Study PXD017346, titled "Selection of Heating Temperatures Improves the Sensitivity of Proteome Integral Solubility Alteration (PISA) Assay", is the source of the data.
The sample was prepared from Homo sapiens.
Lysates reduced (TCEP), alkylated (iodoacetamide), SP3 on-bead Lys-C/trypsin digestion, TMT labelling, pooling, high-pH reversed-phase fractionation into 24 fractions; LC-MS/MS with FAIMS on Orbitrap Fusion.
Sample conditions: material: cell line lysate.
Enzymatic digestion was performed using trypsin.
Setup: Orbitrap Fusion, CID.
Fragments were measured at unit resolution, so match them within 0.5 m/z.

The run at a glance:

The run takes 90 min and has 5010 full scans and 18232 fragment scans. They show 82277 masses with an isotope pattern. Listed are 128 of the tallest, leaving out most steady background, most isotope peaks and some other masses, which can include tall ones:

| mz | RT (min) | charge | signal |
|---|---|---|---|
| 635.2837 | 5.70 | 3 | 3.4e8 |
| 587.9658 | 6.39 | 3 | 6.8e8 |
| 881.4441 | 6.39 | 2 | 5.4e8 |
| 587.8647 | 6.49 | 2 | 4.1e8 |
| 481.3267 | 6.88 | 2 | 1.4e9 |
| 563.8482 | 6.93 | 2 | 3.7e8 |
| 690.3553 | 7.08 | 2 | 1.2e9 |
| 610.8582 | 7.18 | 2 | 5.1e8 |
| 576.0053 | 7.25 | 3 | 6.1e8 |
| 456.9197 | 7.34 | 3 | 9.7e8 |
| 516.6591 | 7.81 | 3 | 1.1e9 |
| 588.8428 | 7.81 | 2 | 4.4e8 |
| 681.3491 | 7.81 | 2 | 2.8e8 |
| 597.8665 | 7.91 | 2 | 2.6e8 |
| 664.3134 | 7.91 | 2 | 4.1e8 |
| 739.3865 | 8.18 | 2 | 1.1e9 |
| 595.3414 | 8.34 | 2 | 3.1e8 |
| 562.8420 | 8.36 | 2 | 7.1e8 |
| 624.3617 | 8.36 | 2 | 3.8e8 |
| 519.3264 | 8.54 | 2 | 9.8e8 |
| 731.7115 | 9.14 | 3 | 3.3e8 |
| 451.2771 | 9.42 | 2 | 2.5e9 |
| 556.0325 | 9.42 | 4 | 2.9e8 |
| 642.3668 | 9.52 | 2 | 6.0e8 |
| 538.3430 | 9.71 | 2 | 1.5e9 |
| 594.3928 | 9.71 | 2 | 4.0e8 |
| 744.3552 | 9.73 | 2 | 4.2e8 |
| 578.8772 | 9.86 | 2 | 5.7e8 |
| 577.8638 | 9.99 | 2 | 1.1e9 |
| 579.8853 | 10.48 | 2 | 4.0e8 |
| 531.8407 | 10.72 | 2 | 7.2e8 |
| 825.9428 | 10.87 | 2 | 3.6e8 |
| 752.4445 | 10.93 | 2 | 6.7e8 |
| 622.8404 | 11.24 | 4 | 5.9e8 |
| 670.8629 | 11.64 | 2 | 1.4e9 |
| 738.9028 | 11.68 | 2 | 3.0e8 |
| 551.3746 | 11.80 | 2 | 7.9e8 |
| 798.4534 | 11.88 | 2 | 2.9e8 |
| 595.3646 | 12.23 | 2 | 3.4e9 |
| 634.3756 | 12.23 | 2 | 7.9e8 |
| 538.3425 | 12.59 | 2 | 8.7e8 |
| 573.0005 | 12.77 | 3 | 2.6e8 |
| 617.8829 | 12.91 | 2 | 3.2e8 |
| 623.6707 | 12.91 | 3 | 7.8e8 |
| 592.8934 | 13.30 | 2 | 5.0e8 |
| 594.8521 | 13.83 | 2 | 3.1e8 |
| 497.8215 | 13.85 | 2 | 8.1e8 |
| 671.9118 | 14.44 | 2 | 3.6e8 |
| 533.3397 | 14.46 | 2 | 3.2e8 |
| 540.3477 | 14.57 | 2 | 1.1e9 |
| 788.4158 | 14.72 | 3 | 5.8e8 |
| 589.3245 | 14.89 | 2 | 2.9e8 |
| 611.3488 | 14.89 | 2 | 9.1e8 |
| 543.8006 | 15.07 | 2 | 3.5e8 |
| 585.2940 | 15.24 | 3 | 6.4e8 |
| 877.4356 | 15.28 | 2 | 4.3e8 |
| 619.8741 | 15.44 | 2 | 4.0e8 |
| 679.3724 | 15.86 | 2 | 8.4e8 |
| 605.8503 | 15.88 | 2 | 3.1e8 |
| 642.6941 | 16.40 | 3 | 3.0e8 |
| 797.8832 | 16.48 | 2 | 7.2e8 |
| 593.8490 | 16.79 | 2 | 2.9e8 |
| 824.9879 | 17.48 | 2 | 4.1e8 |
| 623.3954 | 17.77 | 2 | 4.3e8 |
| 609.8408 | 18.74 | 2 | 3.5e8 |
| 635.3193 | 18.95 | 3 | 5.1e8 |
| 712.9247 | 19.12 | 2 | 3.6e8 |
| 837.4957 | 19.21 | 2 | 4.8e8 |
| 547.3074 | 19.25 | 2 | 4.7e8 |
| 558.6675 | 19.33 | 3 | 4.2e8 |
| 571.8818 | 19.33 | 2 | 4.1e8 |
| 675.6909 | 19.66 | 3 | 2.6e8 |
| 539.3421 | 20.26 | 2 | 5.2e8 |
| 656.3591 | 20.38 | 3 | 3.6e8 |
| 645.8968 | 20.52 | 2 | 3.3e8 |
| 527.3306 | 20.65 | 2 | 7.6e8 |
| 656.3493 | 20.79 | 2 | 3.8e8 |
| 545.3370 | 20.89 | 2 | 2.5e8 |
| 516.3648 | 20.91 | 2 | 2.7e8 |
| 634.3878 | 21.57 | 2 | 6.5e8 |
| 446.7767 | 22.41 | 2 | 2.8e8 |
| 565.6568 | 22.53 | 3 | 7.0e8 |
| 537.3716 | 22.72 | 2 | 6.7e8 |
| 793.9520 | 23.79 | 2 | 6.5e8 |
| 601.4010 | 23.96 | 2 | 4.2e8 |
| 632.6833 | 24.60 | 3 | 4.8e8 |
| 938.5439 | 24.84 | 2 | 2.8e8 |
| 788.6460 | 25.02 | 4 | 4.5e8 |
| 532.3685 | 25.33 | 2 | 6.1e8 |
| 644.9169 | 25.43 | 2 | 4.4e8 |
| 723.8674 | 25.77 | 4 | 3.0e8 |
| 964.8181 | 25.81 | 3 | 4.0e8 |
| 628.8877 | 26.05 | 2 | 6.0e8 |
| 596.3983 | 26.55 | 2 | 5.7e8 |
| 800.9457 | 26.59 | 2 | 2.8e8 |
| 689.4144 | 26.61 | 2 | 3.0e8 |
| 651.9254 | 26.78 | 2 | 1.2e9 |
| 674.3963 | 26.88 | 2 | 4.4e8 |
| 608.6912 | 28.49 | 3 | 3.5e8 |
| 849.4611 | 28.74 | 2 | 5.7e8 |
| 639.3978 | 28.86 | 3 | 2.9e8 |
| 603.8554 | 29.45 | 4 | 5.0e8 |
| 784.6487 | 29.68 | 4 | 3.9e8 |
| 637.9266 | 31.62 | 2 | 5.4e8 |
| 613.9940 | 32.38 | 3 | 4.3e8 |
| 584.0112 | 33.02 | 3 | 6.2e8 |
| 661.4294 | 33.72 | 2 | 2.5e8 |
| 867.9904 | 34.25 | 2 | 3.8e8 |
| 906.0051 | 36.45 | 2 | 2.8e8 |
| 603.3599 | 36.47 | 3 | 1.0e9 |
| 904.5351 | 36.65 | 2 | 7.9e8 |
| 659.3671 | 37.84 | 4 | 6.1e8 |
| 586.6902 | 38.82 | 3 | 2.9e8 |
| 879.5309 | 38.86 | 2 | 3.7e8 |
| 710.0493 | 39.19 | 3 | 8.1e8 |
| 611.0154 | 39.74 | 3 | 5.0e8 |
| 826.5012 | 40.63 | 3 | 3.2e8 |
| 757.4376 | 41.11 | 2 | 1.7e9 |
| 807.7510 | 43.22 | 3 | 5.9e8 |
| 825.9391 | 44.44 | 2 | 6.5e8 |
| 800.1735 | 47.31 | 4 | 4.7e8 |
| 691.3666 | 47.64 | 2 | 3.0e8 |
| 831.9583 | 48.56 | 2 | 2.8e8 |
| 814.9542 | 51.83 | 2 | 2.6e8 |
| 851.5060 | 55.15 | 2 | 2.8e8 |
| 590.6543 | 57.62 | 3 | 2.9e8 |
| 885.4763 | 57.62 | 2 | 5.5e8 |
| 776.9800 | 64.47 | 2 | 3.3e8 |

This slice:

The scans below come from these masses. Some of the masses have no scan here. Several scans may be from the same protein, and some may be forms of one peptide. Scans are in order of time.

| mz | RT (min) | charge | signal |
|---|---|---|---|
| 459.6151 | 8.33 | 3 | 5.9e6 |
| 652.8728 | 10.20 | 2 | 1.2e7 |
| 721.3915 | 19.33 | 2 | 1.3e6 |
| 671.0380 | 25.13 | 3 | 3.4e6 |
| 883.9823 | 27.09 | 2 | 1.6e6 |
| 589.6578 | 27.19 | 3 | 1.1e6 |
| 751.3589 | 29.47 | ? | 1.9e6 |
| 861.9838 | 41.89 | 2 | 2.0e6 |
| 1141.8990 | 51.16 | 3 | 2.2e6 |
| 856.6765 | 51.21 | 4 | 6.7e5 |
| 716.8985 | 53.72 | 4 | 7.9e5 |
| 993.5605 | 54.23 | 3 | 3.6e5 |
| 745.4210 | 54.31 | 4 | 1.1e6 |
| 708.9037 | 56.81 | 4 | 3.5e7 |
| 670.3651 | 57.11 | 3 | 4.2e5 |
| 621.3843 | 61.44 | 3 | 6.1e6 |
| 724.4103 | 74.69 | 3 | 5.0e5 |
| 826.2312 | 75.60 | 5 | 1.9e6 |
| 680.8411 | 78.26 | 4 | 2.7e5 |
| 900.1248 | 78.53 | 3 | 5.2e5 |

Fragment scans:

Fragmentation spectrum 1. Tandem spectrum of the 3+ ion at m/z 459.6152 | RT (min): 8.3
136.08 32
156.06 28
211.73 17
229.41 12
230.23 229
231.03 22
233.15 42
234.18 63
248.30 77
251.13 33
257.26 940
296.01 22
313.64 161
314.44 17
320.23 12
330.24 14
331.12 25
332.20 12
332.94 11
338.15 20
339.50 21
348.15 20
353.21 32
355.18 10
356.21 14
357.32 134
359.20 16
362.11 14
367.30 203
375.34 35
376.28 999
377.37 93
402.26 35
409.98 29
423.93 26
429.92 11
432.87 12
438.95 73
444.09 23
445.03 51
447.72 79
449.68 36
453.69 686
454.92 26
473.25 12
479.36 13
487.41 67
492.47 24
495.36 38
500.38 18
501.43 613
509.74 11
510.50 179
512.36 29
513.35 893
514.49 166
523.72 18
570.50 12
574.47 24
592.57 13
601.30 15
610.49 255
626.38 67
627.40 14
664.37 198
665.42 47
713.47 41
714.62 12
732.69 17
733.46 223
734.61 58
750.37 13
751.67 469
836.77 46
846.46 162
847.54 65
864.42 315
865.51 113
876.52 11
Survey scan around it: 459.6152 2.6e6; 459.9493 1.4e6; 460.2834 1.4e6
Sequence: [+229.1629]-TAVYSLHK[+229.1629] [high]
Source protein: rRNA N(6)-adenosine-methyltransferase METTL5 (METTL5, Q9NRN9)
Fragment matches: 376.28 = y1, 513.35 = y2, 257.26 = y2 2+, 626.38 = y3, 313.64 = y3 2+, 713.47 = y4, 357.32 = y4 2+, 876.52 = y5, 438.95 = y5 2+, 402.26 = b2, 664.37 = b4, 864.42 = b6, 501.43 = b7 2+, 495.36 = y2-H2O, 733.46 = b5-H2O, 367.30 = b5-H2O 2+, 846.46 = b6-H2O, 453.69 = parent-H2O 3+, 136.08 = immonium Y, 377.37 = y1 13C, 514.49 = y2 13C, 627.40 = y3 13C, 665.42 = b4 13C, 714.62 = y4 13C, 734.61 = b5-H2O 13C, 847.54 = b6-H2O 13C, 865.51 = b6 13C

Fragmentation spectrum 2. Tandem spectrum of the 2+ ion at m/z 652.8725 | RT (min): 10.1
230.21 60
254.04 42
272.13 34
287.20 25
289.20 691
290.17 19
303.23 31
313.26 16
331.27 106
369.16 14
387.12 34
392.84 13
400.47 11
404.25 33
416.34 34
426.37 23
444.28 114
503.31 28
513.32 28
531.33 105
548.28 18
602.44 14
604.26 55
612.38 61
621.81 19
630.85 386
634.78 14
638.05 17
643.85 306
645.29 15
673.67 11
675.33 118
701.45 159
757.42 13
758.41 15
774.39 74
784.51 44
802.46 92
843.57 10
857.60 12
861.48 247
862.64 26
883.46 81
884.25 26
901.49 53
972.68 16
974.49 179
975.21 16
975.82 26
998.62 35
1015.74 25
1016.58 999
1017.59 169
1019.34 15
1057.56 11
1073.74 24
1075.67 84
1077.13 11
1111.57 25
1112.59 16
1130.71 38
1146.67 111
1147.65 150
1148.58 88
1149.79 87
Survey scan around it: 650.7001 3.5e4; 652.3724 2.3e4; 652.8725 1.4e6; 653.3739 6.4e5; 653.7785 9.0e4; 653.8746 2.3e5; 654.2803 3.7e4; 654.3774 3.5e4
Sequence: [+229.1629]-TISVATVDGGR [high]
Source protein: Low-density lipoprotein receptor-related protein 8 (LRP8, Q14114)
Fragment matches: 289.20 = y3, 404.25 = y4, 604.26 = y6, 675.33 = y7, 774.39 = y8, 861.48 = y9, 974.49 = y10, 331.27 = b1, 444.28 = b2, 531.33 = b3, 701.45 = b5, 802.46 = b6, 901.49 = b7, 1016.58 = b8, 1073.74 = b9, 1130.71 = b10, 272.13 = y3-NH3, 387.12 = y4-NH3, 426.37 = b2-H2O, 513.32 = b3-H2O, 612.38 = b4-H2O, 784.51 = b6-H2O, 883.46 = b7-H2O, 998.62 = b8-H2O, 303.23 = a1, 416.34 = a2, 643.85 = parent-H2O 2+, 862.64 = y9 13C, 1017.59 = b8 13C

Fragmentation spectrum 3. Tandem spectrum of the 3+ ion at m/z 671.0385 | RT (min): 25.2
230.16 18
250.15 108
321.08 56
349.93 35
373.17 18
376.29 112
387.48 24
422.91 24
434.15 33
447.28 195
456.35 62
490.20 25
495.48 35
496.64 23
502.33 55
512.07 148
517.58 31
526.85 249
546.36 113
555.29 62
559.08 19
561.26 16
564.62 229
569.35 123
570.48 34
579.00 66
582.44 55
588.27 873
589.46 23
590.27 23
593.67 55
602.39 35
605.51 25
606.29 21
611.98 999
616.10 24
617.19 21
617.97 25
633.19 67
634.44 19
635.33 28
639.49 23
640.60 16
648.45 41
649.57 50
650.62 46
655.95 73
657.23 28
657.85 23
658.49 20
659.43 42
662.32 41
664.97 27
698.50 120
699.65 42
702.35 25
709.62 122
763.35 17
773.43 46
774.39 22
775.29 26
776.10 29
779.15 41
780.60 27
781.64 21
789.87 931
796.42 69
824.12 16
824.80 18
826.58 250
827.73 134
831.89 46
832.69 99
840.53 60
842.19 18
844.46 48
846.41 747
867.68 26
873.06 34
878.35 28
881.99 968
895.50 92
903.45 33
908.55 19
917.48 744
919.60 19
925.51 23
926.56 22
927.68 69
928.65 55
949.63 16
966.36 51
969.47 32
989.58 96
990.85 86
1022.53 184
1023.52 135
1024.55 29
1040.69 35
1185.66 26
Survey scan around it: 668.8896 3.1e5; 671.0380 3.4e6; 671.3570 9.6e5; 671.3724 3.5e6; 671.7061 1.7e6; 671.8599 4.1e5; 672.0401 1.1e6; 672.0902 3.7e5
Sequence: [+229.1629]-LLLEQYPTRPHIAAC[+57.0215] [high]
Source protein: rRNA N(6)-adenosine-methyltransferase METTL5 (METTL5, Q9NRN9)
Fragment matches: 250.15 = y2, 321.08 = y3, 434.15 = y4, 925.51 = y8, 1022.53 = y9, 512.07 = y9 2+, 1185.66 = y10, 456.35 = b2, 569.35 = b3, 698.50 = b4, 826.58 = b5, 989.58 = b6, 789.87 = b11 2+, 526.85 = b11 3+, 846.41 = b12 2+, 564.62 = b12 3+, 881.99 = b13 2+, 588.27 = b13 3+, 917.48 = b14 2+, 611.98 = b14 3+, 570.48 = b3 13C, 699.65 = b4 13C, 827.73 = b5 13C, 1023.52 = y9 13C

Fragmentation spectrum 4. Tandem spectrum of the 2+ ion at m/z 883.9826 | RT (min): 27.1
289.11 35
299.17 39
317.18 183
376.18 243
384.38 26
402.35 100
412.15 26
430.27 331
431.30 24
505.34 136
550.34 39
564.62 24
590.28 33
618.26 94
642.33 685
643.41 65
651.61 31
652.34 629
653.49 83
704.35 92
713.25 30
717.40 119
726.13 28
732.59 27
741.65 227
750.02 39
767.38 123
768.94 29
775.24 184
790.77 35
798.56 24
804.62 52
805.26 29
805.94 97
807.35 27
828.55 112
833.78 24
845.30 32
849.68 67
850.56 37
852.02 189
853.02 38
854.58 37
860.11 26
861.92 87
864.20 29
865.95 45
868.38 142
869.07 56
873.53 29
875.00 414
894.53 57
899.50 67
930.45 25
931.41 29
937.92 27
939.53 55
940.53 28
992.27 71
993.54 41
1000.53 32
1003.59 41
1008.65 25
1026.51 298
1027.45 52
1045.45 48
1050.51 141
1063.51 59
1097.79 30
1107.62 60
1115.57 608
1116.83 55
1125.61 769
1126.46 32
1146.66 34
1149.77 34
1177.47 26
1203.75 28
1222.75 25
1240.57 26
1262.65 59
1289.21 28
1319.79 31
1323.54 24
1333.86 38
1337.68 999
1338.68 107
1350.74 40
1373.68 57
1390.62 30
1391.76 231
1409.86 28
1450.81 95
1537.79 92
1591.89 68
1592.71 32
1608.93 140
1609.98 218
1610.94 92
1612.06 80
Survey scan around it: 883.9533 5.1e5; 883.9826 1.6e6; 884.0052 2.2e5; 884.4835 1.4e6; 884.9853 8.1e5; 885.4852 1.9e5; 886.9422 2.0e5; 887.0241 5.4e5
Sequence: [+229.1629]-SLPDVSATDFEK[+229.1629] [high]
Source protein: Ketohexokinase (KHK, P50053)
Fragment matches: 376.18 = y1, 505.34 = y2, 652.34 = y3, 767.38 = y4, 868.38 = y5, 939.53 = y6, 1026.51 = y7, 1125.61 = y8, 1240.57 = y9, 1337.68 = y10, 1450.81 = y11, 317.18 = b1, 430.27 = b2, 642.33 = b4, 828.55 = b6, 899.50 = b7, 1000.53 = b8, 1115.57 = b9, 1262.65 = b10, 1391.76 = b11, 1107.62 = y8-H2O, 1373.68 = b11-H2O, 289.11 = a1, 402.35 = a2, 875.00 = parent-H2O 2+, 431.30 = b2 13C, 643.41 = b4 13C, 653.49 = y3 13C, 940.53 = y6 13C, 1027.45 = y7 13C, 1126.46 = y8 13C, 1338.68 = y10 13C

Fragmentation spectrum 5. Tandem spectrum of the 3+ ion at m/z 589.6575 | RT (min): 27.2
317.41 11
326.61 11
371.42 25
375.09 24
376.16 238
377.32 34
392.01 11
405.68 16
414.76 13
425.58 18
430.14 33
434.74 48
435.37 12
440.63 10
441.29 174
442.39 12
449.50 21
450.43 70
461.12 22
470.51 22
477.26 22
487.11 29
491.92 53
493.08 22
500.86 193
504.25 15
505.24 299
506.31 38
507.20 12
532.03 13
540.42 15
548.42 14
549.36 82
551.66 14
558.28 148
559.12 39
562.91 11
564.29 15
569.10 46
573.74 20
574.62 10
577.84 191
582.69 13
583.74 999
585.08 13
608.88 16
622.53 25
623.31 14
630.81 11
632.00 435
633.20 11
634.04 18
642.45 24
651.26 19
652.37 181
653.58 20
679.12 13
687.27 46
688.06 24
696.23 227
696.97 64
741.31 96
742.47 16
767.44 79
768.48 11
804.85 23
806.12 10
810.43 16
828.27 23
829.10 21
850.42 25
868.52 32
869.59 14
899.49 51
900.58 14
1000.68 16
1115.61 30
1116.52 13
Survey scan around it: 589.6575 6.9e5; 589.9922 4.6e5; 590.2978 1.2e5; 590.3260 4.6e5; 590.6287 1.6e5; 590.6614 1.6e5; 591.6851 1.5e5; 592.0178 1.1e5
The same neutral mass as scan 4, in a different charge state and at about the same time. Shared peaks include that scan's b6, b7, b9, y1, y2, y3, y4 and y5.
Sequence: [+229.1629]-SLPDVSATDFEK[+229.1629] [high]
Source protein: Ketohexokinase (KHK, P50053)
Fragment matches: 376.16 = y1, 505.24 = y2, 652.37 = y3, 767.44 = y4, 868.52 = y5, 434.74 = y5 2+, 430.14 = b2, 642.45 = b4, 741.31 = b5, 828.27 = b6, 899.49 = b7, 450.43 = b7 2+, 500.86 = b8 2+, 1115.61 = b9, 558.28 = b9 2+, 632.00 = b10 2+, 696.23 = b11 2+, 850.42 = y5-H2O, 441.29 = b7-H2O 2+, 549.36 = b9-H2O 2+, 583.74 = parent-H2O 3+, 377.32 = y1 13C, 506.31 = y2 13C, 742.47 = b5 13C, 768.48 = y4 13C, 869.59 = y5 13C, 900.58 = b7 13C, 1116.52 = b9 13C

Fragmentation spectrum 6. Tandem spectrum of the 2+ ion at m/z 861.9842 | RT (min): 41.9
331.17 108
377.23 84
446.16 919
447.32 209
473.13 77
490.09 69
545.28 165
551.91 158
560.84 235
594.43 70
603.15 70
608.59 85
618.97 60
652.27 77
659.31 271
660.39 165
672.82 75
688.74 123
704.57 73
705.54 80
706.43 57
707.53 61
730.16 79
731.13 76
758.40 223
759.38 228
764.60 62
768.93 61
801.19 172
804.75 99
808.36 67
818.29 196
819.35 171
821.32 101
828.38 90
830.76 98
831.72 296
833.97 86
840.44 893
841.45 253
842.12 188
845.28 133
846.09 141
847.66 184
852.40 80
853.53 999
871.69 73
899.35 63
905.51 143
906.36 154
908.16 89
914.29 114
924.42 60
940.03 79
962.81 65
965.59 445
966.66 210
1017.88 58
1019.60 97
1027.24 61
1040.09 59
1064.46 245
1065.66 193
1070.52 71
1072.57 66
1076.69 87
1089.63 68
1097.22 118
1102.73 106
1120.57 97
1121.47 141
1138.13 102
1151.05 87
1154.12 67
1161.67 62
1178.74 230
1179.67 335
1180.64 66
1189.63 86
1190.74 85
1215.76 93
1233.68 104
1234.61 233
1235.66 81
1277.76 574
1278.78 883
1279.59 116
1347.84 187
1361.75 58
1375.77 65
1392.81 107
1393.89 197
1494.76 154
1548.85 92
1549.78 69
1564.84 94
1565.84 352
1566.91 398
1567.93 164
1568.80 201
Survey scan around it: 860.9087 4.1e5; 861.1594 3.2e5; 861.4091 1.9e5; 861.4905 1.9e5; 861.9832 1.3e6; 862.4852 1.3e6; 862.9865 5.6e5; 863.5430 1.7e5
Sequence: [+229.1629]-TDVNVFNTILTTR [high]
Source protein: Annexin A1 (ANXA1, P04083)
Fragment matches: 377.23 = y3, 490.09 = y4, 603.15 = y5, 704.57 = y6, 818.29 = y7, 965.59 = y8, 1064.46 = y9, 1178.74 = y10, 1277.76 = y11, 1392.81 = y12, 331.17 = b1, 446.16 = b2, 545.28 = b3, 659.31 = b4, 758.40 = b5, 905.51 = b6, 1019.60 = b7, 1120.57 = b8, 1233.68 = b9, 1548.85 = b12, 473.13 = y4-NH3, 1161.67 = y10-NH3, 1375.77 = y12-NH3, 1215.76 = b9-H2O, 447.32 = b2 13C, 966.66 = y8 13C, 1065.66 = y9 13C, 1549.78 = b12 13C

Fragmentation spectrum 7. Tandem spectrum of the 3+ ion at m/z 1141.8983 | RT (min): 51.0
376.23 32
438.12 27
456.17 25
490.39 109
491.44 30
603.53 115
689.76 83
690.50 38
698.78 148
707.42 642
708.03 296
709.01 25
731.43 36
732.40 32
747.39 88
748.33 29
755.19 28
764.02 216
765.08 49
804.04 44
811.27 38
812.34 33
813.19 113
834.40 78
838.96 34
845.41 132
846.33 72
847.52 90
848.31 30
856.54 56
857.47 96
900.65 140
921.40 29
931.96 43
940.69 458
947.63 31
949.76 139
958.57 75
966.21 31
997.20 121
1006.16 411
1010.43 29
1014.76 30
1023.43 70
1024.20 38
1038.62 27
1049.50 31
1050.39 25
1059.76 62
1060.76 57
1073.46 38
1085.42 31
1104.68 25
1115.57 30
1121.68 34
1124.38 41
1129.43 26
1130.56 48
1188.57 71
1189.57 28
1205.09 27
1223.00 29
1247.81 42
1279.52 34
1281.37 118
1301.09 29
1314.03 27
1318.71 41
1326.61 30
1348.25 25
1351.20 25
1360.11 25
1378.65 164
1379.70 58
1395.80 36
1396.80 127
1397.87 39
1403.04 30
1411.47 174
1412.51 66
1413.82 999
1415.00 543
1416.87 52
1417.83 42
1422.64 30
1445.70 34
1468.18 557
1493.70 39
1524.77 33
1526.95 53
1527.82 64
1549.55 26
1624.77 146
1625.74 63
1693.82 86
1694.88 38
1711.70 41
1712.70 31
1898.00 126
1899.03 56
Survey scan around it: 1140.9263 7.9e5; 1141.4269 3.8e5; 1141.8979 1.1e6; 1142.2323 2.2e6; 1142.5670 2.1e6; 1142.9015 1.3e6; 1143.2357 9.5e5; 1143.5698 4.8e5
Sequence: [+229.1629]-VEMGTSSQN[+0.9840]DVDMSWIPQETLNQINK[+229.1629] [fairly high] / [+229.1629]-VEMGTSSQ[+0.9840]NDVDMSWIPQETLNQINK[+229.1629] [very low]
Source protein: Translocon-associated protein subunit alpha (SSR1, P43307)
Fragment matches, assuming the first: 376.23 = y1, 490.39 = y2, 603.53 = y3, 731.43 = y4, 845.41 = y5, 958.57 = y6, 1059.76 = y7, 1413.82 = y10, 707.42 = y10 2+, 1526.95 = y11, 764.02 = y11 2+, 857.47 = y12 2+, 900.65 = y13 2+, 966.21 = y14 2+, 1130.56 = y17 2+, 747.39 = b5, 834.40 = b6, 921.40 = b7, 1049.50 = b8, 1279.52 = b10, 1378.65 = b11, 1493.70 = b12, 1624.77 = b13, 813.19 = b13 2+, 1711.70 = b14, 1898.00 = b15, 949.76 = b15 2+, 1006.16 = b16 2+, 1411.47 = b23 2+, 1468.18 = b24 2+, 1524.77 = b25 2+, 1395.80 = y10-H2O, 1396.80 = y10-NH3, 1693.82 = b14-H2O, 847.52 = b14-H2O 2+, 997.20 = b16-H2O 2+, 1281.37 = b21-H2O 2+, 940.69 = b15-H2O 2+ or y6-H2O, 491.44 = y2 13C, 748.33 = b5 13C, 846.33 = y5 13C, 1050.39 = b8 13C, 1379.70 = b11 13C, 1397.87 = y10-NH3 13C, 1415.00 = y10 13C, 1625.74 = b13 13C, 1694.88 = b14-H2O 13C, 1712.70 = b14 13C, 1899.03 = b15 13C

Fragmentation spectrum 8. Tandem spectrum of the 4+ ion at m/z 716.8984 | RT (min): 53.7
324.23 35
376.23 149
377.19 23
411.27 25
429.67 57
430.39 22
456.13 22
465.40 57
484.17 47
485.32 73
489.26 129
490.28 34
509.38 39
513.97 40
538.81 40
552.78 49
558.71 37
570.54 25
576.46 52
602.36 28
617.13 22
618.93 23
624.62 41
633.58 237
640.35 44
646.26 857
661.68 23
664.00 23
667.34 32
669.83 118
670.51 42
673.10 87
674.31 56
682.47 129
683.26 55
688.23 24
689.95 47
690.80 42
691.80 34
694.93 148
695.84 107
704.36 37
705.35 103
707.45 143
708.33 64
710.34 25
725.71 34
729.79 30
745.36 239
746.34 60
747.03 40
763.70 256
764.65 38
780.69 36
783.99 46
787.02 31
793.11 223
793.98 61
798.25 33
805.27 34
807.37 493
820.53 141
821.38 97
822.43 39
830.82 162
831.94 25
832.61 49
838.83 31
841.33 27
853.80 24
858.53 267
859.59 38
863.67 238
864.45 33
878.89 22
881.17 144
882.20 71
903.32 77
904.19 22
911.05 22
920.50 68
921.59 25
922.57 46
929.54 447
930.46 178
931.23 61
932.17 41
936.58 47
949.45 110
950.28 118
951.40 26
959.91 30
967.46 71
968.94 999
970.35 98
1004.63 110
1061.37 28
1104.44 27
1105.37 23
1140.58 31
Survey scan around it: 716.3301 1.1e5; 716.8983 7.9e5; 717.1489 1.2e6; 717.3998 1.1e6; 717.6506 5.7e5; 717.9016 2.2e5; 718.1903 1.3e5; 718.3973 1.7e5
Sequence: [+229.1629]-EEEGALAPLLSHGQVHFLW[+31.9898]IK[+229.1629] [fairly high]
Source protein: Isoform 2 of AP-1 complex subunit mu-2 (AP1M2, Q9Y6Q5-2) (or a close relative)
Fragment matches: 376.23 = y1, 489.26 = y2, 707.45 = y3, 820.53 = y4, 694.93 = y9 2+, 763.70 = y10 2+, 807.37 = y11 2+, 863.67 = y12 2+, 968.94 = y14 2+, 646.26 = y14 3+, 745.36 = b5, 858.53 = b6, 929.54 = b7, 881.17 = b15 2+, 949.45 = b16 2+, 633.58 = b16 3+, 682.47 = b17 3+, 793.11 = b19 3+ or y19 3+, 377.19 = y1 13C, 490.28 = y2 13C, 708.33 = y3 13C, 746.34 = b5 13C, 859.59 = b6 13C, 930.46 = b7 13C

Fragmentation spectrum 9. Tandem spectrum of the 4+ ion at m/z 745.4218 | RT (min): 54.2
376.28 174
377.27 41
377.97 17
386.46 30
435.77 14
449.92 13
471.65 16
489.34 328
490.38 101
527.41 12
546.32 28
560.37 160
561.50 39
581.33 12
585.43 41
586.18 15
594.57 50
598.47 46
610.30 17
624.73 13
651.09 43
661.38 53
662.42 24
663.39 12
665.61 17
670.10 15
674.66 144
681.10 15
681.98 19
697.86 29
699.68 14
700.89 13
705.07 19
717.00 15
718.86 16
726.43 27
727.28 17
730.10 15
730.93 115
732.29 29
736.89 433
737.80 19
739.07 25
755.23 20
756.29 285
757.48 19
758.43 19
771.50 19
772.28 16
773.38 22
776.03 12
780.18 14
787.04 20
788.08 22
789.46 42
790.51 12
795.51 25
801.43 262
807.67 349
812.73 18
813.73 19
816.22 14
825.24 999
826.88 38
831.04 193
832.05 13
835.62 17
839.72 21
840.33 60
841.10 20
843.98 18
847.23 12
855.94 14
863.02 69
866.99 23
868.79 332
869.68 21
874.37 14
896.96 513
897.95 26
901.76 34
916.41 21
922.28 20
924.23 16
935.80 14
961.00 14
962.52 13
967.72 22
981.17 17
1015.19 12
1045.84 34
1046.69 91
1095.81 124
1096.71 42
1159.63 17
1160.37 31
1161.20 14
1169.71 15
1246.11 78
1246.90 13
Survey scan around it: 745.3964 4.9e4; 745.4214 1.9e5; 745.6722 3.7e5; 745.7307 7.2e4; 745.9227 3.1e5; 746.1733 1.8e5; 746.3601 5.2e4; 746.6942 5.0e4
Sequence: [+229.1629]-RLLSSAFDEVYPALPSDVQTAIK[+229.1629] [high]
Source protein: Importin-5 (IPO5, O00410)
Fragment matches: 376.28 = y1, 489.34 = y2, 560.37 = y3, 661.38 = y4, 789.46 = y5, 674.66 = b10 2+, 756.29 = b11 2+, 896.96 = b14 2+, 1095.81 = b18 2+, 807.67 = y13-H2O 2+, 831.04 = b13-H2O 2+, 377.27 = y1 13C, 490.38 = y2 13C, 561.50 = y3 13C, 662.42 = y4 13C, 790.51 = y5 13C

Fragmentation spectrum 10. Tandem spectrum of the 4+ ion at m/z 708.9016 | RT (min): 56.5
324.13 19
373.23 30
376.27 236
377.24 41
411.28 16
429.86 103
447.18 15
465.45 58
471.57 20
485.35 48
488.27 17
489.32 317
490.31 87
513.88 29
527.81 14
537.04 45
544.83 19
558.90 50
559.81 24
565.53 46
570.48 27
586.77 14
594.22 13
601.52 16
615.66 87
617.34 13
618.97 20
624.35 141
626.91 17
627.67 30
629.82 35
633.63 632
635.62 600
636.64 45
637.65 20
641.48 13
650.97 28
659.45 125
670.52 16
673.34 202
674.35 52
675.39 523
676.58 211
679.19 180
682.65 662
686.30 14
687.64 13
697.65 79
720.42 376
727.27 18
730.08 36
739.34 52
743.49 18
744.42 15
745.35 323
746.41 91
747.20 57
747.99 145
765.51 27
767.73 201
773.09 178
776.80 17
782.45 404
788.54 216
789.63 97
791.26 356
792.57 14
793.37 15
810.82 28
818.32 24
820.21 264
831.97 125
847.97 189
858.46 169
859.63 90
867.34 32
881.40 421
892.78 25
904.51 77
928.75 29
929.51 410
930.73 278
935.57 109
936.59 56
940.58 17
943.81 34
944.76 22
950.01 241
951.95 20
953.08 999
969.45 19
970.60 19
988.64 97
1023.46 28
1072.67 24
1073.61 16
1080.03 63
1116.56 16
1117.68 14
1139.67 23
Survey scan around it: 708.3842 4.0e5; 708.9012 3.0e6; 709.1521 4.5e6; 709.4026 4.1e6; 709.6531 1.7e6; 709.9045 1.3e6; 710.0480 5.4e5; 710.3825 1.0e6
Compared with scan 8, this peptide measures about 31.99 Da lighter. Shared peaks include that scan's b5, b6, b7, b15 2+, b16 3+, b17 3+, y1 and y2. Moved by the same mass, divided by the ion's charge: that scan's y3 to 675.39, y4 to 788.54, y9 2+ to 679.19, y11 2+ to 791.26, y12 2+ to 847.97.
Sequence: [+229.1629]-EEEGALAPLLSHGQVHFLWIK[+229.1629] [high]
Source protein: Isoform 2 of AP-1 complex subunit mu-2 (AP1M2, Q9Y6Q5-2) (or a close relative)
Fragment matches: 376.27 = y1, 489.32 = y2, 675.39 = y3, 788.54 = y4, 935.57 = y5, 1072.67 = y6, 679.19 = y9 2+, 791.26 = y11 2+, 847.97 = y12 2+, 635.62 = y14 3+, 659.45 = y15 3+, 745.35 = b5, 858.46 = b6, 429.86 = b6 2+, 929.51 = b7, 1139.67 = b9, 767.73 = b13 2+, 881.40 = b15 2+, 633.63 = b16 3+, 682.65 = b17 3+, 720.42 = y17 3+ or b18 3+, 377.24 = y1 13C, 490.31 = y2 13C, 676.58 = y3 13C, 746.41 = b5 13C, 789.63 = y4 13C, 859.63 = b6 13C, 936.59 = y5 13C, 1073.61 = y6 13C

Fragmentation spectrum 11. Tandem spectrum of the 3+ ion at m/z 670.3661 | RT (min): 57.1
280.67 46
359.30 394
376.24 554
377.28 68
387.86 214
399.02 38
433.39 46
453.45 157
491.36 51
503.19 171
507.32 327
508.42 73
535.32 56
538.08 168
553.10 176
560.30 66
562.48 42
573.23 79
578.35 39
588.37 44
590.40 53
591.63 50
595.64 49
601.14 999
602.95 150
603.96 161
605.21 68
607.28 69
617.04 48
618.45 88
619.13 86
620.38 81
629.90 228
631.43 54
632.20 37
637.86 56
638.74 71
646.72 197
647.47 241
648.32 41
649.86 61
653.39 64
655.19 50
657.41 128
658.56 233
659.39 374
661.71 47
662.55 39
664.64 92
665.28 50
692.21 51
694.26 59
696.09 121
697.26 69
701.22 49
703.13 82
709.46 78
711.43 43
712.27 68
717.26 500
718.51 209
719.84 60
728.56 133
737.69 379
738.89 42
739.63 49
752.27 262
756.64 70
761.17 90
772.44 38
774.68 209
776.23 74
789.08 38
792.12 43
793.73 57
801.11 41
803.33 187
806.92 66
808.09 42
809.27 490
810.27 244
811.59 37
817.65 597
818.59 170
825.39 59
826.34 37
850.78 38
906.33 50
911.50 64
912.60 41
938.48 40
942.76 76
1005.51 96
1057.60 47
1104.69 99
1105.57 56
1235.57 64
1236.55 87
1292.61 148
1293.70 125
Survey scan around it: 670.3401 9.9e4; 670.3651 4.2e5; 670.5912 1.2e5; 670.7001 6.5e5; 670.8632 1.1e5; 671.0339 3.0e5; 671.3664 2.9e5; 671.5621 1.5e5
Sequence: EFQQYLPVVMGPLMK[+229.1629] [high]
Source protein: Importin-5 (IPO5, O00410)
Fragment matches: 376.24 = y1, 507.32 = y2, 717.26 = y4, 774.68 = y5, 387.86 = y5 2+, 601.14 = y9 2+, 657.41 = y10 2+, 803.33 = y12 2+, 809.27 = b6, 906.33 = b7, 1005.51 = b8, 1104.69 = b9, 553.10 = b9 2+, 1235.57 = b10, 618.45 = b10 2+, 1292.61 = b11, 646.72 = b11 2+, 752.27 = b13 2+, 817.65 = b14 2+, 359.30 = y4 2+ or y1-NH3, 453.45 = y6 2+ or b7 2+, 503.19 = b8 2+ or y7 2+, 664.64 = parent-H2O 3+, 508.42 = y2 13C, 810.27 = b6 13C, 1105.57 = b9 13C, 1293.70 = b11 13C

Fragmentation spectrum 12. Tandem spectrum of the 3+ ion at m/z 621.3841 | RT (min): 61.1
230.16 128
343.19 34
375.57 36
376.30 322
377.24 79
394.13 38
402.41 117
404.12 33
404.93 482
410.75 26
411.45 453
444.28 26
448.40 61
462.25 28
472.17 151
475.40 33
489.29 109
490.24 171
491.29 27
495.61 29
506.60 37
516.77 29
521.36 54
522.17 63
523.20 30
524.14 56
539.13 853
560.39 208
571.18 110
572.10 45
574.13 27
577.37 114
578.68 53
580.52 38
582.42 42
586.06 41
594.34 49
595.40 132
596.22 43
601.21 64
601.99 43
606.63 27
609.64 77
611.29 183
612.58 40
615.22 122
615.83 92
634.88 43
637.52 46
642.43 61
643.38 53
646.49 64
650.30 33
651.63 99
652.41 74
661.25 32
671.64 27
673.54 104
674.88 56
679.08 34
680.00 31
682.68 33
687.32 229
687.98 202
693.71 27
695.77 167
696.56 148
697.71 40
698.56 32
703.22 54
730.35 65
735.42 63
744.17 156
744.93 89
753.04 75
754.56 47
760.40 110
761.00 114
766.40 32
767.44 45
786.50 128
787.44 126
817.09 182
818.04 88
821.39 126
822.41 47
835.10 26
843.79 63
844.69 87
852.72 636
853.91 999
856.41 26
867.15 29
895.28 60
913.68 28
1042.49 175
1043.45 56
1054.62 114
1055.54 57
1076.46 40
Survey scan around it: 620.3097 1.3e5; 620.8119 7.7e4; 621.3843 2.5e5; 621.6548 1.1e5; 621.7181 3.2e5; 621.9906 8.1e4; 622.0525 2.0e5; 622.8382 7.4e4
Sequence: [+229.1629]-LEVAPISDIIAIK[+229.1629] with a sodium ion in place of a proton (+21.982 Da) (unlocalised) [fairly high]
Source protein: Electron transfer flavoprotein subunit alpha, mitochondrial (ETFA, P13804)
Fragment matches: 376.30 = y1, 489.29 = y2, 560.39 = y3, 673.54 = y4, 786.50 = y5, 611.29 = y9 2+, 695.77 = y11 2+, 760.40 = y12 2+, 343.19 = b1, 472.17 = b2, 571.18 = b3, 642.43 = b4, 852.72 = b6, 1076.46 = b8, 539.13 = b8 2+, 595.40 = b9 2+, 744.17 = b12 2+, 444.28 = a2, 377.24 = y1 13C, 572.10 = b3 13C

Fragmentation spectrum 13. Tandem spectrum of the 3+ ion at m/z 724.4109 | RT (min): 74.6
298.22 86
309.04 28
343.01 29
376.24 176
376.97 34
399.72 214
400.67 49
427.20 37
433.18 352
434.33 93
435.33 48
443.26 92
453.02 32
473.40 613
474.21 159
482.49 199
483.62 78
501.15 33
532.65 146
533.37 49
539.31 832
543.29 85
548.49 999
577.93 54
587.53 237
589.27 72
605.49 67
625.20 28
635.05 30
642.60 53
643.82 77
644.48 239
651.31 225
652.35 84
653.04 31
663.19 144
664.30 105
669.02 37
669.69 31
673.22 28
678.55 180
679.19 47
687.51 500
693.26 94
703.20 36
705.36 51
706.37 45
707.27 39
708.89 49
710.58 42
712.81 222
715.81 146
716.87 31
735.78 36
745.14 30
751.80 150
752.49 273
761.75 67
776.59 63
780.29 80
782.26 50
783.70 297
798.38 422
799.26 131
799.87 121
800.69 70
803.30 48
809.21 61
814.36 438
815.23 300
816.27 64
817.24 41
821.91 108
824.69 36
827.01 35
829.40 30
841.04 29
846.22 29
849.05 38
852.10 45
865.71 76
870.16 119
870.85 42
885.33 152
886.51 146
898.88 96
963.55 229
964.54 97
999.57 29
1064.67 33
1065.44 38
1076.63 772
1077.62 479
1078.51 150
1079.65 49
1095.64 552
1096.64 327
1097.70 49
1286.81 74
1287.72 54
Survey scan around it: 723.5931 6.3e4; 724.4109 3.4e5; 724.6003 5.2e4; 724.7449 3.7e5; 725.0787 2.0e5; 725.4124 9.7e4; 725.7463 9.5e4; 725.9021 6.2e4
Sequence: [+229.1629]-GDVTLTFLPLSFW[+31.9898]GK[+229.1629] [fairly high]
Source protein: CD109 antigen (CD109, Q6YHK3)
Fragment matches: 376.24 = y1, 433.18 = y2, 651.31 = y3, 798.38 = y4, 885.33 = y5, 443.26 = y5 2+, 1095.64 = y7, 548.49 = y7 2+, 501.15 = b3, 963.55 = b7, 482.49 = b7 2+, 1076.63 = b8, 539.31 = b8 2+, 587.53 = b9 2+, 1286.81 = b10, 687.51 = b11 2+, 870.16 = b13 2+, 898.88 = b14 2+, 473.40 = a3 or b7-H2O 2+, 678.55 = y9 2+ or b11-H2O 2+, 434.33 = y2 13C, 652.35 = y3 13C, 799.26 = y4 13C, 964.54 = b7 13C, 1077.62 = b8 13C, 1096.64 = y7 13C, 1287.72 = b10 13C

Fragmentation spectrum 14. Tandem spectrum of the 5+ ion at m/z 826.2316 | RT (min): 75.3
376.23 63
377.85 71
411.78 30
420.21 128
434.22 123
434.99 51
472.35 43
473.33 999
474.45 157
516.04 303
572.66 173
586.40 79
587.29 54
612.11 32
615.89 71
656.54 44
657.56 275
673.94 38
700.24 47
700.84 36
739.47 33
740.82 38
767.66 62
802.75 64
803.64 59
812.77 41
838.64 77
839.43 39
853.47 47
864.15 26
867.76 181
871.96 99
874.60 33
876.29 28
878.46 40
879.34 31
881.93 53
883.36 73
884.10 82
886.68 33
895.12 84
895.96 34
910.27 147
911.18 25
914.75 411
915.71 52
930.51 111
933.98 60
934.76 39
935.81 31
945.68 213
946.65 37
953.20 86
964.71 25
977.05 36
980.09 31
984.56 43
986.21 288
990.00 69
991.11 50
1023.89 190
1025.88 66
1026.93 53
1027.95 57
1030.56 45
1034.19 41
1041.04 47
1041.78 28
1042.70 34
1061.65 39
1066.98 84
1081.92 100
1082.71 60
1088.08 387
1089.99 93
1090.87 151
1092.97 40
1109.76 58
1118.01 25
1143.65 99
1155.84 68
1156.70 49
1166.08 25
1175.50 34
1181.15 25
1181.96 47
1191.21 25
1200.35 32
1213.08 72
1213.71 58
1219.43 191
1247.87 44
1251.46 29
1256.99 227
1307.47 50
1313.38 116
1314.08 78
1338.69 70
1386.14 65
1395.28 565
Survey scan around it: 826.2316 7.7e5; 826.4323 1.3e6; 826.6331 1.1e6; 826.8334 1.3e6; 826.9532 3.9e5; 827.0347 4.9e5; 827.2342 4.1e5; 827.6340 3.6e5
Sequence: [+229.1629]-VVDNPIYLSDMGAALTGAESHELQDVLEETNIPK[+229.1629] [fairly high]
Source protein: Lon protease homolog, mitochondrial (LONP1, P36776)
Fragment matches: 376.23 = y1, 473.33 = y2, 586.40 = y3, 930.51 = y6, 1090.87 = y17 2+, 434.22 = b6 2+, 1030.56 = b7, 516.04 = b7 2+, 1143.65 = b8, 895.12 = b15 2+, 945.68 = b16 2+, 1213.71 = b9-NH3, 474.45 = y2 13C

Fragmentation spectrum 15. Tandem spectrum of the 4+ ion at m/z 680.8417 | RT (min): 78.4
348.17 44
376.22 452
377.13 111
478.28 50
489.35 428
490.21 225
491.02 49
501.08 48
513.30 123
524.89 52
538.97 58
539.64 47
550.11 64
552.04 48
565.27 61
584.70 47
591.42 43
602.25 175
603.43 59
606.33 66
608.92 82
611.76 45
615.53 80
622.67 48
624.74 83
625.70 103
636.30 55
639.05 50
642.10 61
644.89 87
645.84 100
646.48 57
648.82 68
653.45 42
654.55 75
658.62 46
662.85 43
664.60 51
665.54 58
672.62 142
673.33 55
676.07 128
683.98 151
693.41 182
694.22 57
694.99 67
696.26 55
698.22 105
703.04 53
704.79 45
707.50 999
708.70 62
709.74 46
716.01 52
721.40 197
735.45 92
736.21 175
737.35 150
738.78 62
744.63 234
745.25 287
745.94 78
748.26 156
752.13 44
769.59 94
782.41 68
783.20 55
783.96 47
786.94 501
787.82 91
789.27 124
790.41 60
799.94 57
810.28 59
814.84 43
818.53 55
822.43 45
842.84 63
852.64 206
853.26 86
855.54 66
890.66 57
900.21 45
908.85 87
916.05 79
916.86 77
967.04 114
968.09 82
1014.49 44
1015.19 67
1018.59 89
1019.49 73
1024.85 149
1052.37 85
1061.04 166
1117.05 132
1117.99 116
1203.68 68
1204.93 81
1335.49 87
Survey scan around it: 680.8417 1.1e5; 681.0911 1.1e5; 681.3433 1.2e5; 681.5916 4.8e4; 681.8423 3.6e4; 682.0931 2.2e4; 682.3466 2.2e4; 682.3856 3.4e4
Sequence: [+229.1629]-GPEYLTQMWHFMC[+57.0215]DALIK[+229.1629] plus a sodium ion in place of a proton (+21.982 Da), site not determined [fairly high]
Source protein: Importin-5 (IPO5, O00410)
Fragment matches: 376.22 = y1, 489.35 = y2, 602.25 = y3, 673.33 = y4, 624.74 = y8 2+, 693.41 = y9 2+, 916.05 = y12 2+, 644.89 = y13 3+, 513.30 = b3, 789.27 = b5, 1018.59 = b7, 1335.49 = b9, 1024.85 = b14 2+, 377.13 = y1 13C, 603.43 = y3 13C, 790.41 = b5 13C, 1019.49 = b7 13C

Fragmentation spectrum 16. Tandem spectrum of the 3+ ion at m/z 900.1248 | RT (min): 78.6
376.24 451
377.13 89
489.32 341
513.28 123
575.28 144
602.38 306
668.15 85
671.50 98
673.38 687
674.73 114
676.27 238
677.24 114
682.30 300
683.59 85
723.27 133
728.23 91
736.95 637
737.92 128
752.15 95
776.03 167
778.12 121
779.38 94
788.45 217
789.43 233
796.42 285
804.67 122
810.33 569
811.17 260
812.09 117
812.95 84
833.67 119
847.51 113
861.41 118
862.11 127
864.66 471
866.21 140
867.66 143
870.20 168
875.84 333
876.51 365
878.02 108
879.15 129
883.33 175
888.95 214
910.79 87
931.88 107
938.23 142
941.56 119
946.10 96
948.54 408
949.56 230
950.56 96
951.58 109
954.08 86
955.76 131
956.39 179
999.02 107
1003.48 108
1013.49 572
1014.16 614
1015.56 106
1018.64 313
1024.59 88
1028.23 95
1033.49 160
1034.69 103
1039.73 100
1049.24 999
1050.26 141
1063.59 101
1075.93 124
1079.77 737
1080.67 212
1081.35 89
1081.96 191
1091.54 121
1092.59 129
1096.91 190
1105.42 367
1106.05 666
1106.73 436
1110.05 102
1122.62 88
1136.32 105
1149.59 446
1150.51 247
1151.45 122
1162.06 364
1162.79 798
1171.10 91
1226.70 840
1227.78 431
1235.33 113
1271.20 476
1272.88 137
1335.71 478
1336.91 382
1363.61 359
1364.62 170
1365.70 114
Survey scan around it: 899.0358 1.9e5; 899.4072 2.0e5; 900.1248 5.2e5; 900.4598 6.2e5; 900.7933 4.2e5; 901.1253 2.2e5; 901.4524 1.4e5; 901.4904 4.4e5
Against scan 15, this peptide measures about 21.99 Da lighter. The peaks in common include that scan's b3, b5, b7, b9, y1, y2, y3 and y4. Shifted by that mass, divided by the ion's charge: that scan's b14 2+ to 1013.49, y9 2+ to 682.30.
Sequence: [+229.1629]-GPEYLTQMWHFMC[+57.0215]DALIK[+229.1629] [high]
Source protein: Importin-5 (IPO5, O00410)
Fragment matches: 376.24 = y1, 489.32 = y2, 602.38 = y3, 673.38 = y4, 788.45 = y5, 948.54 = y6, 1079.77 = y7, 1226.70 = y8, 1363.61 = y9, 682.30 = y9 2+, 513.28 = b3, 676.27 = b4, 789.43 = b5, 1018.64 = b7, 1149.59 = b8, 1335.71 = b9, 736.95 = b10 2+, 810.33 = b11 2+, 875.84 = b12 2+, 956.39 = b13 2+, 1013.49 = b14 2+, 1049.24 = b15 2+, 1105.42 = b16 2+, 1162.06 = b17 2+, 377.13 = y1 13C, 677.24 = b4 13C, 949.56 = y6 13C, 1080.67 = y7 13C, 1150.51 = b8 13C, 1227.78 = y8 13C, 1364.62 = y9 13C

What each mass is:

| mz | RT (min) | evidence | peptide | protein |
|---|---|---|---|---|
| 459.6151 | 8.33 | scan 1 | [+229.1629]-TAVYSLHK[+229.1629] | METTL5 |
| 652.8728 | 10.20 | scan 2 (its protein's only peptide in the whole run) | [+229.1629]-TISVATVDGGR | LRP8 (rests on one peptide) |
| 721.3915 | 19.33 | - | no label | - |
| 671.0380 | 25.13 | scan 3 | [+229.1629]-LLLEQYPTRPHIAAC[+57.0215] | METTL5 |
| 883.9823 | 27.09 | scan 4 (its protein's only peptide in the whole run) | [+229.1629]-SLPDVSATDFEK[+229.1629] | KHK (rests on one peptide) |
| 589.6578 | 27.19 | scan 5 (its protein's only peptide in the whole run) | [+229.1629]-SLPDVSATDFEK[+229.1629] | KHK (rests on one peptide) |
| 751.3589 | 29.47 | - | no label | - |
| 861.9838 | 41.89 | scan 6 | [+229.1629]-TDVNVFNTILTTR | ANXA1 |
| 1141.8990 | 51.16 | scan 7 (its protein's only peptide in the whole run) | [+229.1629]-VEMGTSSQN[+0.9840]DVDMSWIPQETLNQINK[+229.1629] (site uncertain) | SSR1 (rests on one peptide) |
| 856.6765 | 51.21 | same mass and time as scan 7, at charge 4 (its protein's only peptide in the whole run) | [+229.1629]-VEMGTSSQN[+0.9840]DVDMSWIPQETLNQINK[+229.1629] (site uncertain) | SSR1 (rests on one peptide) |
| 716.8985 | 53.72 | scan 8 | [+229.1629]-EEEGALAPLLSHGQVHFLW[+31.9898]IK[+229.1629] | AP1M2 (or a close relative) |
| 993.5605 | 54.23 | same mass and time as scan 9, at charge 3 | [+229.1629]-RLLSSAFDEVYPALPSDVQTAIK[+229.1629] | IPO5 |
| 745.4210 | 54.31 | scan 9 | [+229.1629]-RLLSSAFDEVYPALPSDVQTAIK[+229.1629] | IPO5 |
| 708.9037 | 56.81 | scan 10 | [+229.1629]-EEEGALAPLLSHGQVHFLWIK[+229.1629] | AP1M2 (or a close relative) |
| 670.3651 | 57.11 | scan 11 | EFQQYLPVVMGPLMK[+229.1629] | IPO5 |
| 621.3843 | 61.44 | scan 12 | [+229.1629]-LEVAPISDIIAIK[+229.1629], carrying a sodium ion in place of a proton (+21.982 Da) at an undetermined site | ETFA |
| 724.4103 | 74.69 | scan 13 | [+229.1629]-GDVTLTFLPLSFW[+31.9898]GK[+229.1629] | CD109 |
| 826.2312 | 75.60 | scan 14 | [+229.1629]-VVDNPIYLSDMGAALTGAESHELQDVLEETNIPK[+229.1629] | LONP1 |
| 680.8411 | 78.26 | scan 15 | [+229.1629]-GPEYLTQMWHFMC[+57.0215]DALIK[+229.1629], carrying a sodium ion in place of a proton (+21.982 Da) at an undetermined site | IPO5 |
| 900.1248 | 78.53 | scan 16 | [+229.1629]-GPEYLTQMWHFMC[+57.0215]DALIK[+229.1629] | IPO5 |

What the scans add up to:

- Scans 1 and 3: 2 peptides of rRNA N(6)-adenosine-methyltransferase METTL5 (METTL5, Q9NRN9). These scans cover residues 24-38 and 151-158 of its 209 residues.
- Scans 9, 11, 15 and 16: 3 peptides of Importin-5 (IPO5, O00410). These scans cover residues 68-90, 618-632 and 738-755 of its 1097 residues.